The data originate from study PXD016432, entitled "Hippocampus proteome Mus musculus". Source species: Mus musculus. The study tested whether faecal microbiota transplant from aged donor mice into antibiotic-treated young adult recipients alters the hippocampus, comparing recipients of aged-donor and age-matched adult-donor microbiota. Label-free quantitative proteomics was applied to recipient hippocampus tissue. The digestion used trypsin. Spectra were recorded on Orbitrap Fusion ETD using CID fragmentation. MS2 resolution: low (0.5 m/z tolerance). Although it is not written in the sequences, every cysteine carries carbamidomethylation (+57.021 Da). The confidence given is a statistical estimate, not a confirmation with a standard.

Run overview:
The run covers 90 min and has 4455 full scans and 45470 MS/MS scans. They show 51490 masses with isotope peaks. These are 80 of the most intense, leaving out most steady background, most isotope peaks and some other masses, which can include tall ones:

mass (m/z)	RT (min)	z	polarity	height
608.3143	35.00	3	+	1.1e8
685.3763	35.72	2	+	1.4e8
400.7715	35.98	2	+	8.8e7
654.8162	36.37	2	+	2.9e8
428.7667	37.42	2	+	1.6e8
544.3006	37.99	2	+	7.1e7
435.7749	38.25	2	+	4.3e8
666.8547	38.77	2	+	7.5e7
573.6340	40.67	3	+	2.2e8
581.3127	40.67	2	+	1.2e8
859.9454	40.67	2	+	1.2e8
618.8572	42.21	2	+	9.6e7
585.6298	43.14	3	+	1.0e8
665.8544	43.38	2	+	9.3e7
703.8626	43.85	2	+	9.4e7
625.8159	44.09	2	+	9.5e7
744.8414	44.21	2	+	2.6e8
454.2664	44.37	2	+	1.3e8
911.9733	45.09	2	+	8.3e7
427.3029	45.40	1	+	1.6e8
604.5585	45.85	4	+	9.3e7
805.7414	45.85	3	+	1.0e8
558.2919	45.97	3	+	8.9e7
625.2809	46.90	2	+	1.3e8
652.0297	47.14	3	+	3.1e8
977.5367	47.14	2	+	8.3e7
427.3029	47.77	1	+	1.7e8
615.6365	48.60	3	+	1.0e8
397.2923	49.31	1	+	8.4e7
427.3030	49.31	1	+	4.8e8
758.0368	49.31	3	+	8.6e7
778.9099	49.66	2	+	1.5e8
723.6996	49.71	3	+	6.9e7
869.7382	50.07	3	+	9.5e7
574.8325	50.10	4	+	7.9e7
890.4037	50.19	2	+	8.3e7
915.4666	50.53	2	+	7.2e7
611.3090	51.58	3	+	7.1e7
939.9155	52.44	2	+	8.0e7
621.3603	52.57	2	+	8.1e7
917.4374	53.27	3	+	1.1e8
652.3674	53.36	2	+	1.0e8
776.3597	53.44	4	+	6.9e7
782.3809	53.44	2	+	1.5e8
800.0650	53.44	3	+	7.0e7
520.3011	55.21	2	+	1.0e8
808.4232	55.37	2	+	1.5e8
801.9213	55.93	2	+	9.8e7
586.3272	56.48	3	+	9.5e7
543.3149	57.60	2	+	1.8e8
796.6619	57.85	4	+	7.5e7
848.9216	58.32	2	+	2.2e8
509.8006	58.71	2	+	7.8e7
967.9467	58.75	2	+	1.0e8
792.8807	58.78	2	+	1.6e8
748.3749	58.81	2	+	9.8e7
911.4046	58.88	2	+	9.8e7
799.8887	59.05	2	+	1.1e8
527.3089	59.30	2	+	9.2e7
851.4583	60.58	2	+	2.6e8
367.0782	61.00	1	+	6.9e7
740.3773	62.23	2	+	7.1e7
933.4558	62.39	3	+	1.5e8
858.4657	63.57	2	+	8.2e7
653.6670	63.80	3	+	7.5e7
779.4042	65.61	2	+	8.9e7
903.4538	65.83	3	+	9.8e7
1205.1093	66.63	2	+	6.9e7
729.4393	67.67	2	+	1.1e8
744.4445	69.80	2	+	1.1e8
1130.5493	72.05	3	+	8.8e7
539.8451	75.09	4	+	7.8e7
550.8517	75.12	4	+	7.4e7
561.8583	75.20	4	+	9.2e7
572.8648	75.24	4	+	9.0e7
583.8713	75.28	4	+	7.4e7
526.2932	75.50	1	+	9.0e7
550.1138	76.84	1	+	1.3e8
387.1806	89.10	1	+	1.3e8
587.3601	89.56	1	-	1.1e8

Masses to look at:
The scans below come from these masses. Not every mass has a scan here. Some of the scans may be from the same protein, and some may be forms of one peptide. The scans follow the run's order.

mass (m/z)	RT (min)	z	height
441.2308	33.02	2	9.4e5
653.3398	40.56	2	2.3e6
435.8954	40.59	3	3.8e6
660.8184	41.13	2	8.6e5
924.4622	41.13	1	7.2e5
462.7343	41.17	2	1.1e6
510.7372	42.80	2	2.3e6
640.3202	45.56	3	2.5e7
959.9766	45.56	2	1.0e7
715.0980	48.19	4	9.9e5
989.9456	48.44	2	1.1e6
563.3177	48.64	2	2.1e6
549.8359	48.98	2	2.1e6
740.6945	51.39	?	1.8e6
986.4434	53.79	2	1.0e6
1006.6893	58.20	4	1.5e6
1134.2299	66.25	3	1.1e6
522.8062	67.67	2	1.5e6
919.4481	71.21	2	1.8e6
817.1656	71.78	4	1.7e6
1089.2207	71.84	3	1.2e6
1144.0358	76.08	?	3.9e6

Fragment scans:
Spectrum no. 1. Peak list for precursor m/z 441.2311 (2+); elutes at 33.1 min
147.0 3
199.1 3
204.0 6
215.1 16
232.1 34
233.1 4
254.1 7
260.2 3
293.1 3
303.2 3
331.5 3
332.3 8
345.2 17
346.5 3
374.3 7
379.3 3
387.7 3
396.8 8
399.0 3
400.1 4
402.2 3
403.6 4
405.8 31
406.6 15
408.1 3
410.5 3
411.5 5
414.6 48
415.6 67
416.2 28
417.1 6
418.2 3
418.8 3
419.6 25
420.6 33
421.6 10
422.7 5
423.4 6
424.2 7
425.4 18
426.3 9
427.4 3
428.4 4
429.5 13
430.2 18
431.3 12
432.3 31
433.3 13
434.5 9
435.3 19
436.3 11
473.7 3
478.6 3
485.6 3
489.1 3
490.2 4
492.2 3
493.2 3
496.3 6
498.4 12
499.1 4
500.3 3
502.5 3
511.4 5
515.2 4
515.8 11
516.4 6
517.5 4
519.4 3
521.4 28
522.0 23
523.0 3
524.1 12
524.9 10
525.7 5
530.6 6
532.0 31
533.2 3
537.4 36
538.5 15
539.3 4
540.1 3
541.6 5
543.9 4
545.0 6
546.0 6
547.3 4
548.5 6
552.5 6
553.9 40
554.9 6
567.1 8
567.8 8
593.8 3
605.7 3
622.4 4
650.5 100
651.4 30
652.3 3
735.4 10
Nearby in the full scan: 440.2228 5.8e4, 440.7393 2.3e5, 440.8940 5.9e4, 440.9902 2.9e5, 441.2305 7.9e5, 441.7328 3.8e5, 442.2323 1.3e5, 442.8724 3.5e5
Marked peaks:
m/z 303.2: y3 +GVK
m/z 374.3: y4 +A
m/z 537.4: y5 +Y
m/z 650.5: y6 +L
m/z 405.8: y7^2 +C
m/z 232.1: b2 +AC
m/z 345.2: b3 +L
m/z 735.4: b7
m/z 490.2: b4-H2O
m/z 432.3: p-H2O^2
m/z 538.5: y5+i
m/z 651.4: y6+i
Match: ACLYAGVK (very high, 99%)
From: Glutamine synthetase (Glul, P15105)

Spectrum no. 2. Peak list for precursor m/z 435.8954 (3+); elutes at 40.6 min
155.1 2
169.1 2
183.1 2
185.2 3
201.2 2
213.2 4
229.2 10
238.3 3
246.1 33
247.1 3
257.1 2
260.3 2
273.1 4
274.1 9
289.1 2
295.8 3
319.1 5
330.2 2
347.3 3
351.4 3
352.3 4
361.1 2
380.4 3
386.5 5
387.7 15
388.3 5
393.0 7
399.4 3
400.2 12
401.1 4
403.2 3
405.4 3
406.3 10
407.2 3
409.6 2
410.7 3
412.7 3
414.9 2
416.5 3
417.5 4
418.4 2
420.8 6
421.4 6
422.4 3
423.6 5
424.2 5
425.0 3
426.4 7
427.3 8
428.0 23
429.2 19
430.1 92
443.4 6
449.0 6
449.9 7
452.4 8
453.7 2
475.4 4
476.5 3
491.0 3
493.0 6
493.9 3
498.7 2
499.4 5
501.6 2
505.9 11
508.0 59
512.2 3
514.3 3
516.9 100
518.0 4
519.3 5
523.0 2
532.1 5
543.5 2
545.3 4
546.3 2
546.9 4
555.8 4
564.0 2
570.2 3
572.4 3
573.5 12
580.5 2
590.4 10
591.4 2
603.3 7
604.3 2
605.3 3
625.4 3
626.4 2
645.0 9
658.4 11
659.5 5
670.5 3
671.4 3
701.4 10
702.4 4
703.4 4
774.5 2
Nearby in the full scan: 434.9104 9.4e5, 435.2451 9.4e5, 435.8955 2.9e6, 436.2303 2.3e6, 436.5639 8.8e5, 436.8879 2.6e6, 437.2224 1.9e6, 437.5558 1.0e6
Marked peaks:
m/z 347.3: y3 +LSK
m/z 475.4: y4 +K
m/z 590.4: y5 +D
m/z 774.5: y7 +AI
m/z 387.7: y7^2
m/z 452.4: y8^2 +E
m/z 516.9: y9^2 +E
m/z 573.5: y10^2 +I
m/z 274.1: b2 +CI
m/z 403.2: b3 +E
m/z 603.3: b5 +EA
m/z 508.0: y9-H2O^2
m/z 246.1: a2
m/z 430.1: p-H2O^3
m/z 591.4: y5+i
m/z 604.3: b5+i
Match: CIEEAIDKLSK (very high, 99%)
From: Glutamine synthetase (Glul, P15105)

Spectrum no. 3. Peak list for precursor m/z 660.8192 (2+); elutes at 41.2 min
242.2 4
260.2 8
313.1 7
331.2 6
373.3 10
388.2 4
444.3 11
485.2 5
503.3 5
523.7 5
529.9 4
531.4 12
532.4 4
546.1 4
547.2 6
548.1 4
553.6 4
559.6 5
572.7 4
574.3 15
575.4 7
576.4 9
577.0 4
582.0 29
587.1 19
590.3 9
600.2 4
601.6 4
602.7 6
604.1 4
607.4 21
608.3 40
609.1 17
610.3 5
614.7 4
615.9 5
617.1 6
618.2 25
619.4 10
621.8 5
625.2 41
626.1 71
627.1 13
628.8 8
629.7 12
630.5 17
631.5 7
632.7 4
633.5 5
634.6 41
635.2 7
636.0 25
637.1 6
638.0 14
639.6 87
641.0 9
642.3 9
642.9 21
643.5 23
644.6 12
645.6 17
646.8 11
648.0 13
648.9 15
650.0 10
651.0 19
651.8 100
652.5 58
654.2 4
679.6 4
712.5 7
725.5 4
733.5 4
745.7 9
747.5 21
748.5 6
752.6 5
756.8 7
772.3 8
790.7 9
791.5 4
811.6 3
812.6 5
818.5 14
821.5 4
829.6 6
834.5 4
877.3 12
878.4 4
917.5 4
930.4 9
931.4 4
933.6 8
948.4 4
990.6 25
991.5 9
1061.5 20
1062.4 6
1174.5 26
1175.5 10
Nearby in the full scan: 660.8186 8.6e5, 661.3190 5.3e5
Marked peaks:
m/z 373.3: y3 +LLK
m/z 444.3: y4 +A
m/z 531.4: y5 +S
m/z 747.5: y7 +SE
m/z 818.5: y8 +A
m/z 933.6: y9 +D
m/z 990.6: y10 +G
m/z 582.0: y12^2 +TA
m/z 331.2: b3 +[Carbamyl]-DTA
m/z 388.2: b4 +G
m/z 503.3: b5 +D
m/z 574.3: b6 +A
m/z 877.3: b9 +SES
m/z 948.4: b10 +A
m/z 1174.5: b12 +LL
m/z 313.1: b3-H2O
m/z 485.2: b5-H2O
m/z 772.3: b8-H2O
m/z 930.4: b10-H2O
m/z 260.2: b2 or y2
m/z 1061.5: y11 or b11
m/z 651.8: p-H2O^2
m/z 532.4: y5+i
m/z 575.4: b6+i
m/z 748.5: y7+i
m/z 878.4: b9+i
m/z 931.4: b10-H2O+i
m/z 991.5: y10+i
m/z 1175.5: b12+i
Match: [Carbamyl]-DTAGDASESALLK (moderate, 75%)
From: Sodium/potassium-transporting ATPase subunit alpha-2 (Atp1a2, Q6PIE5), if the peptide is right

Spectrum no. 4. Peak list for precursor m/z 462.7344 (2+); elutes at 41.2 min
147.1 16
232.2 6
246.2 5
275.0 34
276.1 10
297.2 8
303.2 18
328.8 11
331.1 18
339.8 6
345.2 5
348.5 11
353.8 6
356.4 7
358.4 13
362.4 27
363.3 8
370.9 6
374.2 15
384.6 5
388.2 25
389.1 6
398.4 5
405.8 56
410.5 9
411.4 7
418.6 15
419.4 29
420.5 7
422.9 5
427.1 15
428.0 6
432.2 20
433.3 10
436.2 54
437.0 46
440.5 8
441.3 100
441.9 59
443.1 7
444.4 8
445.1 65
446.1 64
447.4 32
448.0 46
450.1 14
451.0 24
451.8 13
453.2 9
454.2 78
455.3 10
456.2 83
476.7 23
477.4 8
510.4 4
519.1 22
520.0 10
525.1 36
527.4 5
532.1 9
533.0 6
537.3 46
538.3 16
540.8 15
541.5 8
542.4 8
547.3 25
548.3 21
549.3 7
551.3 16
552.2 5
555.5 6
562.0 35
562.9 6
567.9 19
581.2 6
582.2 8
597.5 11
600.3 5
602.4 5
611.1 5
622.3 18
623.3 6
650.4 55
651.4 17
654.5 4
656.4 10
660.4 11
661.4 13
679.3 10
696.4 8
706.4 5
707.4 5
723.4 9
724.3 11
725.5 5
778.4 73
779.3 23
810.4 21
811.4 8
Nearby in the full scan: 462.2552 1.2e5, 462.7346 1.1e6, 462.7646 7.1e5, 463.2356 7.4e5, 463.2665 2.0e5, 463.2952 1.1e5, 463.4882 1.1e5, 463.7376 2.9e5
Against scan 1, the neutral mass is about 43.01 Da heavier. The peaks in common include that scan's y3, y4, y5, y6 and y7^2. Shifted by that mass: that scan's b2 to 275.0, b3 to 388.2, b7 to 778.4.
Marked peaks:
m/z 147.1: y1 +K
m/z 246.2: y2 +V
m/z 303.2: y3 +G
m/z 374.2: y4 +A
m/z 537.3: y5 +Y
m/z 650.4: y6 +L
m/z 810.4: y7 +C
m/z 405.8: y7^2
m/z 275.0: b2 +[Carbamyl]-AC
m/z 388.2: b3 +L
m/z 551.3: b4 +Y
m/z 622.3: b5 +A
m/z 679.3: b6 +G
m/z 778.4: b7 +V
m/z 389.1: b3+i
m/z 538.3: y5+i
m/z 552.2: b4+i
m/z 623.3: b5+i
m/z 651.4: y6+i
m/z 779.3: b7+i
m/z 811.4: y7+i
Match: [Carbamyl]-ACLYAGVK (high, 90%)
From: Glutamine synthetase (Glul, P15105)

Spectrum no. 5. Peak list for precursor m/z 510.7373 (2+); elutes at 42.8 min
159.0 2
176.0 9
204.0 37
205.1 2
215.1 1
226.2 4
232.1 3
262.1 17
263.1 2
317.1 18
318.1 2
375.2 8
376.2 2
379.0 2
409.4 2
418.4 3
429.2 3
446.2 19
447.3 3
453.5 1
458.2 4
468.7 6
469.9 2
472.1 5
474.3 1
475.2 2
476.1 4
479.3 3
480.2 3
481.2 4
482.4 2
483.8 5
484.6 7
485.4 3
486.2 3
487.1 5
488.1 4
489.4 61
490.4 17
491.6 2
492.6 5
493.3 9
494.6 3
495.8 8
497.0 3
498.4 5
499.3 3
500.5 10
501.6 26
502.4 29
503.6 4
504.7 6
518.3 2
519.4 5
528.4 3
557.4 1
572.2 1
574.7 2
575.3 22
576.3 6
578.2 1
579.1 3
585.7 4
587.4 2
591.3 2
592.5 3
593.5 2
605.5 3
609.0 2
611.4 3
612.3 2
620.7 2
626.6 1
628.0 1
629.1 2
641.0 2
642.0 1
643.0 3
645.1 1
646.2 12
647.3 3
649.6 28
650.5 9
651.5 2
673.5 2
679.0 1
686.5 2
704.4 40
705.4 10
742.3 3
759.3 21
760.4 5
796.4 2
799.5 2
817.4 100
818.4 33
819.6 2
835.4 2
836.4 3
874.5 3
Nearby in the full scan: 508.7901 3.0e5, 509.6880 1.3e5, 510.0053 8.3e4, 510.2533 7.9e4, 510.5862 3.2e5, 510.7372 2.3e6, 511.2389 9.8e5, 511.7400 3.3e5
Marked peaks:
m/z 262.1: y2 +DK
m/z 375.2: y3 +I
m/z 575.3: y5 +EA
m/z 704.4: y6 +E
m/z 817.4: y7 +I
m/z 204.0: b1 +[Carbamyl]-C
m/z 317.1: b2 +I
m/z 646.2: b5 +EEA
m/z 759.3: b6 +I
m/z 874.5: b7 +D
m/z 799.5: y7-H2O
m/z 176.0: a1
m/z 446.2: y4 or b3
m/z 501.6: p-H2O^2
m/z 376.2: y3+i
m/z 576.3: y5+i
m/z 647.3: b5+i
m/z 705.4: y6+i
m/z 760.4: b6+i
m/z 818.4: y7+i
Match: [Carbamyl]-CIEEAIDK (high, 90%)
From: Glutamine synthetase (Glul, P15105)

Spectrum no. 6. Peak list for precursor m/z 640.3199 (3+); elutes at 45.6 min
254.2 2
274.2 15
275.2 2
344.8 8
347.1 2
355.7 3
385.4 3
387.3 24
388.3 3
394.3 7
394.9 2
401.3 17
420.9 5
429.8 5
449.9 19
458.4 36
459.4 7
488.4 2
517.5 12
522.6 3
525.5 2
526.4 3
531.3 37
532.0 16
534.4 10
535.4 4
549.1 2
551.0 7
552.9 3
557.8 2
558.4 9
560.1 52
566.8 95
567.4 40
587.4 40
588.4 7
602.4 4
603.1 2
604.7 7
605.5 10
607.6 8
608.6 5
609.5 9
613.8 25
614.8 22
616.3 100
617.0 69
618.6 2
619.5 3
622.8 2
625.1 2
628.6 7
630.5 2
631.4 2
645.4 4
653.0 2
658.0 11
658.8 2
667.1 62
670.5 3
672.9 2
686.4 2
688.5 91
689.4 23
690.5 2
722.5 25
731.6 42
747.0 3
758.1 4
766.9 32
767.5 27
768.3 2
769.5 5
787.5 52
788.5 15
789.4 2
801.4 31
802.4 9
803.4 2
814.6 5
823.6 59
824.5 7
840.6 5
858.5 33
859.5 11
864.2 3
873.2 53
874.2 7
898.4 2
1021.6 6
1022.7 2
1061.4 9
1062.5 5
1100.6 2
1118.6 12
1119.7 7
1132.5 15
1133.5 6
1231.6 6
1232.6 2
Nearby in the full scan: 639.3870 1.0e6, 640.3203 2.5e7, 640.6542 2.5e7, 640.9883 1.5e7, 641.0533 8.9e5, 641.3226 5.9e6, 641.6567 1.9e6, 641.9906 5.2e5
Marked peaks:
m/z 274.2: y2 +VR
m/z 387.3: y3 +I
m/z 458.4: y4 +A
m/z 587.4: y5 +E
m/z 688.5: y6 +T
m/z 344.8: y6^2
m/z 787.5: y7 +V
m/z 858.5: y8 +A
m/z 429.8: y8^2
m/z 1021.6: y9 +Y
m/z 1118.6: y10 +P
m/z 560.1: y10^2
m/z 254.2: b2 +RP
m/z 526.4: b5 +SAN
m/z 686.4: b6 +C
m/z 801.4: b7 +D
m/z 401.3: b7^2
m/z 898.4: b8 +P
m/z 449.9: b8^2
m/z 1061.4: b9 +Y
m/z 531.3: b9^2
m/z 1132.5: b10 +A
m/z 566.8: b10^2
m/z 1231.6: b11 +V
m/z 616.3: b11^2
m/z 667.1: b12^2 +T
m/z 731.6: b13^2 +E
m/z 766.9: b14^2 +A
m/z 823.6: b15^2 +I
m/z 873.2: b16^2 +V
m/z 670.5: y6-H2O
m/z 840.6: y8-H2O
m/z 658.0: b12-H2O^2
m/z 722.5: b13-H2O^2
m/z 388.3: y3+i
m/z 459.4: y4+i
m/z 588.4: y5+i
m/z 689.4: y6+i
m/z 788.5: y7+i
m/z 802.4: b7+i
m/z 859.5: y8+i
m/z 1022.7: y9+i
m/z 1062.5: b9+i
m/z 1119.7: y10+i
m/z 1133.5: b10+i
m/z 1232.6: b11+i
Match: RPSANCDPYAVTEAIVR (very high, 99%)
From: Glutamine synthetase (Glul, P15105)

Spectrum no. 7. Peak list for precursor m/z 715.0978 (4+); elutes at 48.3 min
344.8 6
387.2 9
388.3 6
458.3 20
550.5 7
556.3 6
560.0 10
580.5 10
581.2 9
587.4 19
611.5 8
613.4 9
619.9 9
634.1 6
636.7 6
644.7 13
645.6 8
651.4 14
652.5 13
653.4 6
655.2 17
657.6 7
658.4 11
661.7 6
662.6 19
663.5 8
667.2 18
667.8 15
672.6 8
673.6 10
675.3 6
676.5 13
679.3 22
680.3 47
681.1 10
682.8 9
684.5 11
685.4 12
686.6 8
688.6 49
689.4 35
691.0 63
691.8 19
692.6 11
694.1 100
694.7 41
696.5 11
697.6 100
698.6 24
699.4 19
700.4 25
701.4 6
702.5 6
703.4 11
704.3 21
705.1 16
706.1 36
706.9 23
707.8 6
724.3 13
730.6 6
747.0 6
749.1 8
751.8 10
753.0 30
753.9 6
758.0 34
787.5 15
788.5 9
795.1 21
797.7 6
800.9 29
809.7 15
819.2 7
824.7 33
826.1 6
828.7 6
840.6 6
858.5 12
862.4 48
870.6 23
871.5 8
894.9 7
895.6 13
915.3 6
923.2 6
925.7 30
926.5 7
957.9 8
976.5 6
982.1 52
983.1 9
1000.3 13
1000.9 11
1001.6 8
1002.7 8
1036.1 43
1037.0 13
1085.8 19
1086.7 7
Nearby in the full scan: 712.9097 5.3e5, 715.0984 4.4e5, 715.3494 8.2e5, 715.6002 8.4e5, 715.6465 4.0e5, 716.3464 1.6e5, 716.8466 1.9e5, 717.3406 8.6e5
Against scan 6, the neutral mass is about 938.42 Da heavier. Recurring here: scan 6's y3, y4, y5, y6, y7, y8 and y10^2. Moved by the same mass, divided by the ion's charge: that scan's b7^2 to 870.6 (b14^2 here), b10^2 to 1036.1 (b17^2 here), b11^2 to 1085.8 (b18^2 here).
Marked peaks:
m/z 387.2: y3 +IVR
m/z 458.3: y4 +A
m/z 587.4: y5 +E
m/z 688.6: y6 +T
m/z 787.5: y7 +V
m/z 858.5: y8 +A
m/z 560.0: y10^2 +PY
m/z 697.6: y12^2 +CD
m/z 870.6: b14^2
m/z 1036.1: b17^2 +PYA
m/z 1085.8: b18^2 +V
m/z 758.0: b19^3 +T
m/z 862.4: b22^3 +EAI
m/z 788.5: y7+i
Match: [Carbamyl]-KGYFEDRRPSANCDPYAVTEAIVR (moderate, 65%)
From: Glutamine synthetase (Glul, P15105), if the peptide is right

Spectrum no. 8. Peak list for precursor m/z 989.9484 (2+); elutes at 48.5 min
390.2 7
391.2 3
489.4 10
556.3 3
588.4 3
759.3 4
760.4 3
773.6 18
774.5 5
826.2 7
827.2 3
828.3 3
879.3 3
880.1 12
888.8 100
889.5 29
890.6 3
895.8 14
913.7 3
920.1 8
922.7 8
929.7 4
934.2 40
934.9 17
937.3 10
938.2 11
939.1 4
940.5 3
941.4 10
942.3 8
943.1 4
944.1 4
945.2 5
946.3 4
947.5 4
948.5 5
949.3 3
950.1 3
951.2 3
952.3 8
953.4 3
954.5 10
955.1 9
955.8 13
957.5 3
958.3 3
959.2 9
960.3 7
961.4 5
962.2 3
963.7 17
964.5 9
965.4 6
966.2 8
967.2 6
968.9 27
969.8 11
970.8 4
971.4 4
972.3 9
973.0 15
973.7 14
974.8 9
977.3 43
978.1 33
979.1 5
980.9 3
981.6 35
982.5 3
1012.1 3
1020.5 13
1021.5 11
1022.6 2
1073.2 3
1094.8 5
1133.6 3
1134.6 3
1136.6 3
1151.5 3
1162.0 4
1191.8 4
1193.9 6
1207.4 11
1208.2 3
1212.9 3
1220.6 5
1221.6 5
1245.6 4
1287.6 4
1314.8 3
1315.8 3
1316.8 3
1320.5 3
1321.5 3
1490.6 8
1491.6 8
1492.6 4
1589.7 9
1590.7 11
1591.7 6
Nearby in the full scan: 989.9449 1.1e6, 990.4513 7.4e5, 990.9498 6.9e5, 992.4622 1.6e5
Marked peaks:
m/z 390.2: y3 +NEK
m/z 489.4: y4 +V
m/z 588.4: y5 +V
m/z 1020.5: y9
m/z 1133.6: y10 +L
m/z 1220.6: y11 +S
m/z 888.8: y16^2
m/z 759.3: b6
m/z 959.2: b8 +SL
m/z 1320.5: b11 +SNC
m/z 1490.6: b13 +AV
m/z 1589.7: b14 +V
m/z 1315.8: y12-H2O
m/z 828.3: b7-H2O
m/z 941.4: b8-H2O
m/z 960.3: b8+i
m/z 1021.5: y9+i
m/z 1134.6: y10+i
m/z 1316.8: y12-H2O+i
m/z 1321.5: b11+i
m/z 1491.6: b13+i
m/z 1590.7: b14+i
Match: [Carbamyl]-CPTDELSLSNCAVVNEK (high, 90%)
From: Vesicle-fusing ATPase (Nsf, P46460)

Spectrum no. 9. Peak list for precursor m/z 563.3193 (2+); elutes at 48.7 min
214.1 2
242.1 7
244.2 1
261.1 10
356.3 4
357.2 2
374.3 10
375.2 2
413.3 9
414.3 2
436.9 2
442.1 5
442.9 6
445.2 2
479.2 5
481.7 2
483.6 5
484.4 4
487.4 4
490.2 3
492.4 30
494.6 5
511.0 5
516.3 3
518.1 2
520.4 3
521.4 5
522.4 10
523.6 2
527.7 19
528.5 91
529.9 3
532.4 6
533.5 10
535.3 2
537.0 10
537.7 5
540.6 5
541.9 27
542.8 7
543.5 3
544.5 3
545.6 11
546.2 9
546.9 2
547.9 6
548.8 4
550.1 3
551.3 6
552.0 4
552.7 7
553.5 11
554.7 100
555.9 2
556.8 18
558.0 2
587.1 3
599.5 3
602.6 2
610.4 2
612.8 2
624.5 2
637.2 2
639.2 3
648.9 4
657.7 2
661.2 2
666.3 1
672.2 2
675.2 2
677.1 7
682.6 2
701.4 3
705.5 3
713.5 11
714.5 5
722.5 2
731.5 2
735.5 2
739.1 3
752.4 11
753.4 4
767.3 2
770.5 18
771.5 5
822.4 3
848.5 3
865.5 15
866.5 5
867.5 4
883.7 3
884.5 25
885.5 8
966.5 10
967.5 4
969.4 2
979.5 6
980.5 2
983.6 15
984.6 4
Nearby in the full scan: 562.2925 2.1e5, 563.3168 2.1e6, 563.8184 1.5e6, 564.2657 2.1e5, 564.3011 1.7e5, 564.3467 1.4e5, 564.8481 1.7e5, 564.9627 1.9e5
Marked peaks:
m/z 261.1: y2 +NK
m/z 374.3: y3 +L
m/z 487.4: y4 +I
m/z 713.5: y6 +PE
m/z 770.5: y7 +G
m/z 884.5: y8 +N
m/z 983.6: y9 +V
m/z 492.4: y9^2
m/z 242.1: b2 +[Carbamyl]-VV
m/z 413.3: b4 +NG
m/z 752.4: b7 +PEI
m/z 865.5: b8 +L
m/z 979.5: b9 +N
m/z 966.5: y9-NH3
m/z 848.5: b8-NH3
m/z 554.7: p-H2O^2
m/z 375.2: y3+i
m/z 414.3: b4+i
m/z 714.5: y6+i
m/z 771.5: y7+i
m/z 885.5: y8+i
m/z 967.5: y9-NH3+i
m/z 980.5: b9+i
m/z 984.6: y9+i
Match: [Carbamyl]-VVNGPEILNK (high, 85%)
From: Vesicle-fusing ATPase (Nsf, P46460)

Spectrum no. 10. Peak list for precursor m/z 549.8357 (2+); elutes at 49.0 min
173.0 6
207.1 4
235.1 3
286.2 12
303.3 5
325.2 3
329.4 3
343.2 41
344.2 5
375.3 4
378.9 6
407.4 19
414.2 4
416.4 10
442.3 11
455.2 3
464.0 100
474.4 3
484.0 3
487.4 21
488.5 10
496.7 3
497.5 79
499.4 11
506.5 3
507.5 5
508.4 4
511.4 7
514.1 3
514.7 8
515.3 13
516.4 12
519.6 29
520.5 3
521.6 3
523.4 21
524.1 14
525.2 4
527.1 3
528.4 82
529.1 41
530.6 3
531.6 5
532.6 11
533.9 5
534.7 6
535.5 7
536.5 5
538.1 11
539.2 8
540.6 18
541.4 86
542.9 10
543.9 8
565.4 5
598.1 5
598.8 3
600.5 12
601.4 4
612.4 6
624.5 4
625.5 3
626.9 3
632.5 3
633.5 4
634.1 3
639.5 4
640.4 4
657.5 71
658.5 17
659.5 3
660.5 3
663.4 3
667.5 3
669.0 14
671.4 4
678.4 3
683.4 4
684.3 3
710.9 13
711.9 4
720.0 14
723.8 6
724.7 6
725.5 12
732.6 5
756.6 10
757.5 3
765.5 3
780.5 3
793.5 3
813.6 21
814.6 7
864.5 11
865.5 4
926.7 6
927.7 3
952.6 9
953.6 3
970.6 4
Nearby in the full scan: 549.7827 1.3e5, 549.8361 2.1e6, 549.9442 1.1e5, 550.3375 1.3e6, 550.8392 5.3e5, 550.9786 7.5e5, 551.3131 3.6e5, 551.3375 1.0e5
Marked peaks:
m/z 303.3: y2 +RK
m/z 416.4: y3 +L
m/z 487.4: y4 +A
m/z 600.5: y5 +L
m/z 657.5: y6 +G
m/z 756.6: y7 +V
m/z 813.6: y8 +G
m/z 407.4: y8^2
m/z 926.7: y9 +L
m/z 464.0: y9^2
m/z 173.0: b1 +[Carbamyl]-E
m/z 286.2: b2 +L
m/z 343.2: b3 +G
m/z 442.3: b4 +V
m/z 499.4: b5 +G
m/z 612.4: b6 +L
m/z 683.4: b7 +A
m/z 952.6: b9 +LR
m/z 640.4: y6-NH3
m/z 325.2: b3-H2O
m/z 414.2: a4
m/z 601.4: y5+i
m/z 658.5: y6+i
m/z 757.5: y7+i
m/z 814.6: y8+i
m/z 927.7: y9+i
m/z 953.6: b9+i
Match: [Carbamyl]-ELGVGLALRK (high, 90%)
From: Fatty acid-binding protein 5 (Fabp5, Q05816)

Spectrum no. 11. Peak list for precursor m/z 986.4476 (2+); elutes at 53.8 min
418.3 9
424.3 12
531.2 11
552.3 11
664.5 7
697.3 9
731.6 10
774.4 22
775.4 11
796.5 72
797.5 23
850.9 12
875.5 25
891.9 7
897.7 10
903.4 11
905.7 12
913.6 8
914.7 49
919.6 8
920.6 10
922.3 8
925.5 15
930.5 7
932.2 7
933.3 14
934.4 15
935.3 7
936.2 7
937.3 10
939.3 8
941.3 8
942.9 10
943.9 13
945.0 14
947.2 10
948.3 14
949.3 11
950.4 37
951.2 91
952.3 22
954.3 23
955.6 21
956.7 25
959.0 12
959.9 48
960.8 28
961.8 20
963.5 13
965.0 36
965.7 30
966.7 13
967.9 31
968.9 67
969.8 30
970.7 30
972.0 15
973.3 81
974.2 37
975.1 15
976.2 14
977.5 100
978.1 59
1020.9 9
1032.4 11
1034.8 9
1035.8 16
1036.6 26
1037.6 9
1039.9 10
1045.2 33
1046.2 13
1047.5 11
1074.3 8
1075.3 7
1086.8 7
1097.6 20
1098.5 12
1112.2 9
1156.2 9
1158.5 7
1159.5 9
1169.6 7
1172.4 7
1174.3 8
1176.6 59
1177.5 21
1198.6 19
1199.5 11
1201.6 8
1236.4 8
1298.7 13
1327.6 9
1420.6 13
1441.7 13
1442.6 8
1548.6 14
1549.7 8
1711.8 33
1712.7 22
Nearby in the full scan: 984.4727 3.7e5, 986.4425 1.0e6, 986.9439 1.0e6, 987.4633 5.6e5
Marked peaks:
m/z 424.3: y3 +YKN
m/z 552.3: y4 +Q
m/z 796.5: y6 +PF
m/z 925.5: y7 +E
m/z 1097.6: y9 +GD
m/z 1198.6: y10 +T
m/z 1327.6: y11 +E
m/z 664.5: y11^2
m/z 1441.7: y12 +N
m/z 914.7: y15^2 +CLL
m/z 418.3: b3 +[Carbamyl]-TCL
m/z 531.2: b4 +L
m/z 774.4: b6 +NE
m/z 875.5: b7 +T
m/z 932.2: b8 +G
m/z 1047.5: b9 +D
m/z 1176.6: b10 +E
m/z 1420.6: b12 +PF
m/z 1548.6: b13 +Q
m/z 1711.8: b14 +Y
m/z 1158.5: b10-H2O
m/z 1159.5: b10-NH3
m/z 977.5: p-H2O^2
m/z 775.4: b6+i
m/z 797.5: y6+i
m/z 1098.5: y9+i
m/z 1177.5: b10+i
m/z 1199.5: y10+i
m/z 1442.6: y12+i
m/z 1549.7: b13+i
m/z 1712.7: b14+i
Match: [Carbamyl]-TCLLNETGDEPFQYKN (high, 90%)
From: Glutamine synthetase (Glul, P15105)

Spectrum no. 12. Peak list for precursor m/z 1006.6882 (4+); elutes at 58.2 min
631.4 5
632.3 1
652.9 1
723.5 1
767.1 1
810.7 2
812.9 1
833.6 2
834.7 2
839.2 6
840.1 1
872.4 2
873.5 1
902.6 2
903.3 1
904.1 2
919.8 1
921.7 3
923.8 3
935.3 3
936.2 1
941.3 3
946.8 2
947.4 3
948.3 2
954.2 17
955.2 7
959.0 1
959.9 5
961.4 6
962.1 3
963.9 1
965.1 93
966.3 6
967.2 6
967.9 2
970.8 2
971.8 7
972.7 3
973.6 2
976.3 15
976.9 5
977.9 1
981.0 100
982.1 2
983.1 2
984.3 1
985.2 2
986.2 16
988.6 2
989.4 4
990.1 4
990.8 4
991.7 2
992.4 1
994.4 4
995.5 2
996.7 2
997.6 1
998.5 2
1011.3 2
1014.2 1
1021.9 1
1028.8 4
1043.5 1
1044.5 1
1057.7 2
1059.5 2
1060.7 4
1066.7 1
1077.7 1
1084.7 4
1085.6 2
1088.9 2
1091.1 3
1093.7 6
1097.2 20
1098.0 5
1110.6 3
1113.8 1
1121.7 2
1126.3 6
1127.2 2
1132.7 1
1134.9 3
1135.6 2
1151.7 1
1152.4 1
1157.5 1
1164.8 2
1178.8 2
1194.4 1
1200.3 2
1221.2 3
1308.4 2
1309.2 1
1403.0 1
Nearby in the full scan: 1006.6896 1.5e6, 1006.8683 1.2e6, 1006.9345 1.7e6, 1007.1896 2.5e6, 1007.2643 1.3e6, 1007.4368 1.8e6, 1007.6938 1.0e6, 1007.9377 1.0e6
Marked peaks: -
Match: none found

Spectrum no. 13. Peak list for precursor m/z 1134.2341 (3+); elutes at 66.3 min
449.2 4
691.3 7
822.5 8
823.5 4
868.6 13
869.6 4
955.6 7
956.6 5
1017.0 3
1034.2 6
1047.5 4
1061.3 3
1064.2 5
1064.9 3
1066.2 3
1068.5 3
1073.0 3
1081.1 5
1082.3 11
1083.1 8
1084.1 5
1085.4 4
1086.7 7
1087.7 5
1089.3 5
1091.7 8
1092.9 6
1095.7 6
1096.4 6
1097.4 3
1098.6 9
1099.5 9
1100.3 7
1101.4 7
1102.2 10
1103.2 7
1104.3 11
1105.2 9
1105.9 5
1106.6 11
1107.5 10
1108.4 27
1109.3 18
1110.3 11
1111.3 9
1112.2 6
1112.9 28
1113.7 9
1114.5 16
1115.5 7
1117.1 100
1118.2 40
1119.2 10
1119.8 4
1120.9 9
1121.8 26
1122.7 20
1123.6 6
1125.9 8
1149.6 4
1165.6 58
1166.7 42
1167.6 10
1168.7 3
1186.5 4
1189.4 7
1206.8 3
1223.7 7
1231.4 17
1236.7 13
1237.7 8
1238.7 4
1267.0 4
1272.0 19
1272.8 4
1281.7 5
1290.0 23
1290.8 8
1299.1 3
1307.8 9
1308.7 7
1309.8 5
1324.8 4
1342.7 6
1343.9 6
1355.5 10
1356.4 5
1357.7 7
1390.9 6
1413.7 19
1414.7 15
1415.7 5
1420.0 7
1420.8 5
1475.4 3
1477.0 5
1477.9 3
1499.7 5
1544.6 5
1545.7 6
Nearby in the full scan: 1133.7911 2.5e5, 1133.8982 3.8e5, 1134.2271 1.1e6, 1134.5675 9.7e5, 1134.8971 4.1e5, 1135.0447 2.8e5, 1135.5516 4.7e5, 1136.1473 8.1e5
Marked peaks:
m/z 868.6: y8
m/z 955.6: y9 +S
m/z 1068.5: y10 +I
m/z 1165.6: y11 +P
m/z 1307.8: y13 +AA
m/z 1290.0: y24^2
m/z 1355.5: y25^2 +M
m/z 449.2: b3 +DWF
m/z 691.3: b5 +IE
m/z 822.5: b6 +M
m/z 1149.6: b9 +PTE
m/z 1117.1: y21-H2O^2
m/z 1236.7: y12 or b10
m/z 823.5: b6+i
m/z 869.6: y8+i
m/z 956.6: y9+i
m/z 1308.7: y13+i
Match: DWFIEMPTESKKDEWGLAAPISPGPLTPMR isolated at M+1 (very high, 99%)
From: Microtubule-associated protein 2 (Map2, P20357)

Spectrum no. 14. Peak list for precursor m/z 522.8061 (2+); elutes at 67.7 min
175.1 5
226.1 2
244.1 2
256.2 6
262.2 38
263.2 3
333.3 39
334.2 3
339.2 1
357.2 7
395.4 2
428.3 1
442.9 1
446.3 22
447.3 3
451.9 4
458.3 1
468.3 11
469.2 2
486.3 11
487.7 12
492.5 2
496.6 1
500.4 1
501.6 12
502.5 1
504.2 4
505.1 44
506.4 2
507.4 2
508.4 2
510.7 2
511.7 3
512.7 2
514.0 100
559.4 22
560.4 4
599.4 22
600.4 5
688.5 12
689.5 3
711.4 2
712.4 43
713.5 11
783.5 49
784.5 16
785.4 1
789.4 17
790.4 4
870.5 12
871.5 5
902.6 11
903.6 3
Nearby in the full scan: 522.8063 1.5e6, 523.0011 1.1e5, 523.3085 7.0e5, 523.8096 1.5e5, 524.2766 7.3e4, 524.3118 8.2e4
Marked peaks:
m/z 262.2: y2 +DK
m/z 333.3: y3 +A
m/z 446.3: y4 +L
m/z 599.4: b5
m/z 712.4: b6 +L
m/z 783.5: b7 +A
m/z 870.5: a8
m/z 514.0: p-H2O^2
m/z 447.3: y4+i
m/z 600.4: b5+i
m/z 713.5: b6+i
m/z 784.5: b7+i
Match: LLESRLADK (low, 40%) or NKGGETVVLK (very low, 25%)
The fragments do not clearly separate these candidates.
From: Aryl-hydrocarbon-interacting protein-like 1 (Aipl1, Q924K1), if the peptide is right

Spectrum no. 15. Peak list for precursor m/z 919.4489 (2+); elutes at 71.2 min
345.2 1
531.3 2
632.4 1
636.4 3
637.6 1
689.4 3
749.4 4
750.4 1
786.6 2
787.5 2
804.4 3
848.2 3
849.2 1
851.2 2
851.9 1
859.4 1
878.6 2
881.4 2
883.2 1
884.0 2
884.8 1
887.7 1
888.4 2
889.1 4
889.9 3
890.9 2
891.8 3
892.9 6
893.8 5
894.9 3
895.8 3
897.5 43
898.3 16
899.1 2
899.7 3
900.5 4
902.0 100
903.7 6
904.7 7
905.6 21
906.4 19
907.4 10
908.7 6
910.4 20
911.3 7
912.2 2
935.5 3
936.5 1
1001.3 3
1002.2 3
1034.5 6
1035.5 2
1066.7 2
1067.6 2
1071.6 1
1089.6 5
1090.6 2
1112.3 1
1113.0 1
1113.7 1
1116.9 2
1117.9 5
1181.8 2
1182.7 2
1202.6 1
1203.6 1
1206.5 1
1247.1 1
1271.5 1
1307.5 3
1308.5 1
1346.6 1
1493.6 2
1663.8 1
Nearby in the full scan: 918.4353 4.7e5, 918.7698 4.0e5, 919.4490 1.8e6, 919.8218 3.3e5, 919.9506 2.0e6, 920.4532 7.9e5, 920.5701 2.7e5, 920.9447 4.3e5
Marked peaks:
m/z 531.3: y5
m/z 632.4: y6 +T
m/z 689.4: y7 +G
m/z 804.4: y8 +D
m/z 1089.6: y10 +WV
m/z 636.4: b5
m/z 749.4: b6 +I
m/z 935.5: b7 +W
m/z 1034.5: b8 +V
m/z 1307.5: b11 +DGT
m/z 1663.8: b15
m/z 910.4: p-H2O^2
m/z 637.6: b5+i
m/z 750.4: b6+i
m/z 936.5: b7+i
m/z 1035.5: b8+i
m/z 1090.6: y10+i
m/z 1308.5: b11+i
Match: [Carbamyl]-VQAMYIWVDGTGEGLR (high, 90%)
From: Glutamine synthetase (Glul, P15105)

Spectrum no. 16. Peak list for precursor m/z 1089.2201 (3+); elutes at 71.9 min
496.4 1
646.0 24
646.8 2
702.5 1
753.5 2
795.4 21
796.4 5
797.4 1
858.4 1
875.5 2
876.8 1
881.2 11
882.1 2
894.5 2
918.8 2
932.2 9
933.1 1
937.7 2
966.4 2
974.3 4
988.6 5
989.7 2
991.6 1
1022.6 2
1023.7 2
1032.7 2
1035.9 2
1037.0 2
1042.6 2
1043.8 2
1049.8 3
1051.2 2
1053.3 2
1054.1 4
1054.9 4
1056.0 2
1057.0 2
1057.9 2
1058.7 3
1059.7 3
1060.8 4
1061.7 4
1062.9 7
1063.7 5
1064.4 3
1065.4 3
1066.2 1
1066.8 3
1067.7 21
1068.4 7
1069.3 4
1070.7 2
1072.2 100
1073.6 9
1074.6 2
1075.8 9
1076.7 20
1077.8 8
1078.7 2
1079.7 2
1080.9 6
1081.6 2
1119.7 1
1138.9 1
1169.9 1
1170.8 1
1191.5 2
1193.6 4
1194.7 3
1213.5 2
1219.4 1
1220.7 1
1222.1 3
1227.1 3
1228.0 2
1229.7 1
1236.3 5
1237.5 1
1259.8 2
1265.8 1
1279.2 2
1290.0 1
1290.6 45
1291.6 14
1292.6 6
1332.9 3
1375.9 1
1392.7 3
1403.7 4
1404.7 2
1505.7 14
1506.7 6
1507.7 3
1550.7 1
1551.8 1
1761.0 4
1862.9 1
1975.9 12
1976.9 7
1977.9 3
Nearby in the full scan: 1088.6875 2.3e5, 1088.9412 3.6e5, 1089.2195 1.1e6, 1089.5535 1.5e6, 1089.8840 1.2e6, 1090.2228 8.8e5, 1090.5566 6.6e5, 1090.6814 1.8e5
Marked peaks:
m/z 795.4: y6
m/z 1193.6: y10
m/z 1290.6: y11 +P
m/z 646.0: y11^2
m/z 1403.7: y12 +L
m/z 1761.0: y15 +PLF
m/z 881.2: y15^2
m/z 937.7: y16^2 +L
m/z 1332.9: y22^2
m/z 1392.7: b12
m/z 1505.7: b13 +L
m/z 1862.9: b16 +PLF
m/z 932.2: b16^2
m/z 1975.9: b17 +L
m/z 988.6: b17^2
m/z 1236.3: b22^2
m/z 1076.7: b19-H2O^2
m/z 796.4: y6+i
m/z 1291.6: y11+i
m/z 1404.7: y12+i
m/z 1506.7: b13+i
m/z 1976.9: b17+i
Match: AEDASKFELCQLLPLFLPPTTVPPECHR (high, 90%)
From: Neurochondrin (Ncdn, Q9Z0E0)

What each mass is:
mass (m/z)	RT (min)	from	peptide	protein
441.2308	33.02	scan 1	ACLYAGVK	Glul
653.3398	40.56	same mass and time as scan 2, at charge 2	CIEEAIDKLSK	Glul
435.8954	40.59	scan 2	CIEEAIDKLSK	Glul
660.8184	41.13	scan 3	[Carbamyl]-DTAGDASESALLK (uncertain)	Atp1a2, if the peptide is right
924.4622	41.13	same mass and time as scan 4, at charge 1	[Carbamyl]-ACLYAGVK	Glul
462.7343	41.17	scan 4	[Carbamyl]-ACLYAGVK	Glul
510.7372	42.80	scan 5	[Carbamyl]-CIEEAIDK	Glul
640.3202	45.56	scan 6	RPSANCDPYAVTEAIVR	Glul
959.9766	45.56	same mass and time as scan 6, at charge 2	RPSANCDPYAVTEAIVR	Glul
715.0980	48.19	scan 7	[Carbamyl]-KGYFEDRRPSANCDPYAVTEAIVR (uncertain)	Glul, if the peptide is right
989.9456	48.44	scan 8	[Carbamyl]-CPTDELSLSNCAVVNEK	Nsf
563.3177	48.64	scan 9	[Carbamyl]-VVNGPEILNK	Nsf
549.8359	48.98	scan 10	[Carbamyl]-ELGVGLALRK	Fabp5
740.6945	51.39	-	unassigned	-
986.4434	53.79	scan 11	[Carbamyl]-TCLLNETGDEPFQYKN	Glul
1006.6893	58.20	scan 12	unassigned	-
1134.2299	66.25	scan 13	DWFIEMPTESKKDEWGLAAPISPGPLTPMR isolated at M+1	Map2
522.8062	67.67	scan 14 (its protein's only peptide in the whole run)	LLESRLADK (only a guess)	Aipl1, if the peptide is right (rests on one peptide)
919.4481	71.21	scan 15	[Carbamyl]-VQAMYIWVDGTGEGLR	Glul
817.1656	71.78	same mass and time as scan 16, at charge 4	AEDASKFELCQLLPLFLPPTTVPPECHR	Ncdn
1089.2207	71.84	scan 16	AEDASKFELCQLLPLFLPPTTVPPECHR	Ncdn
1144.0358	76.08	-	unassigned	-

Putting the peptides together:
- Scans 1, 2, 4, 5, 6, 11 and 15: 6 peptides of Glutamine synthetase (Glul, P15105). These scans cover residues 26-41, 182-189, 269-279 and 341-373 of its 373 residues. Scan 7 may belong here too.
- Scans 8 and 9: 2 peptides of Vesicle-fusing ATPase (Nsf, P46460). These scans cover residues 11-27 and 284-293 of its 744 residues.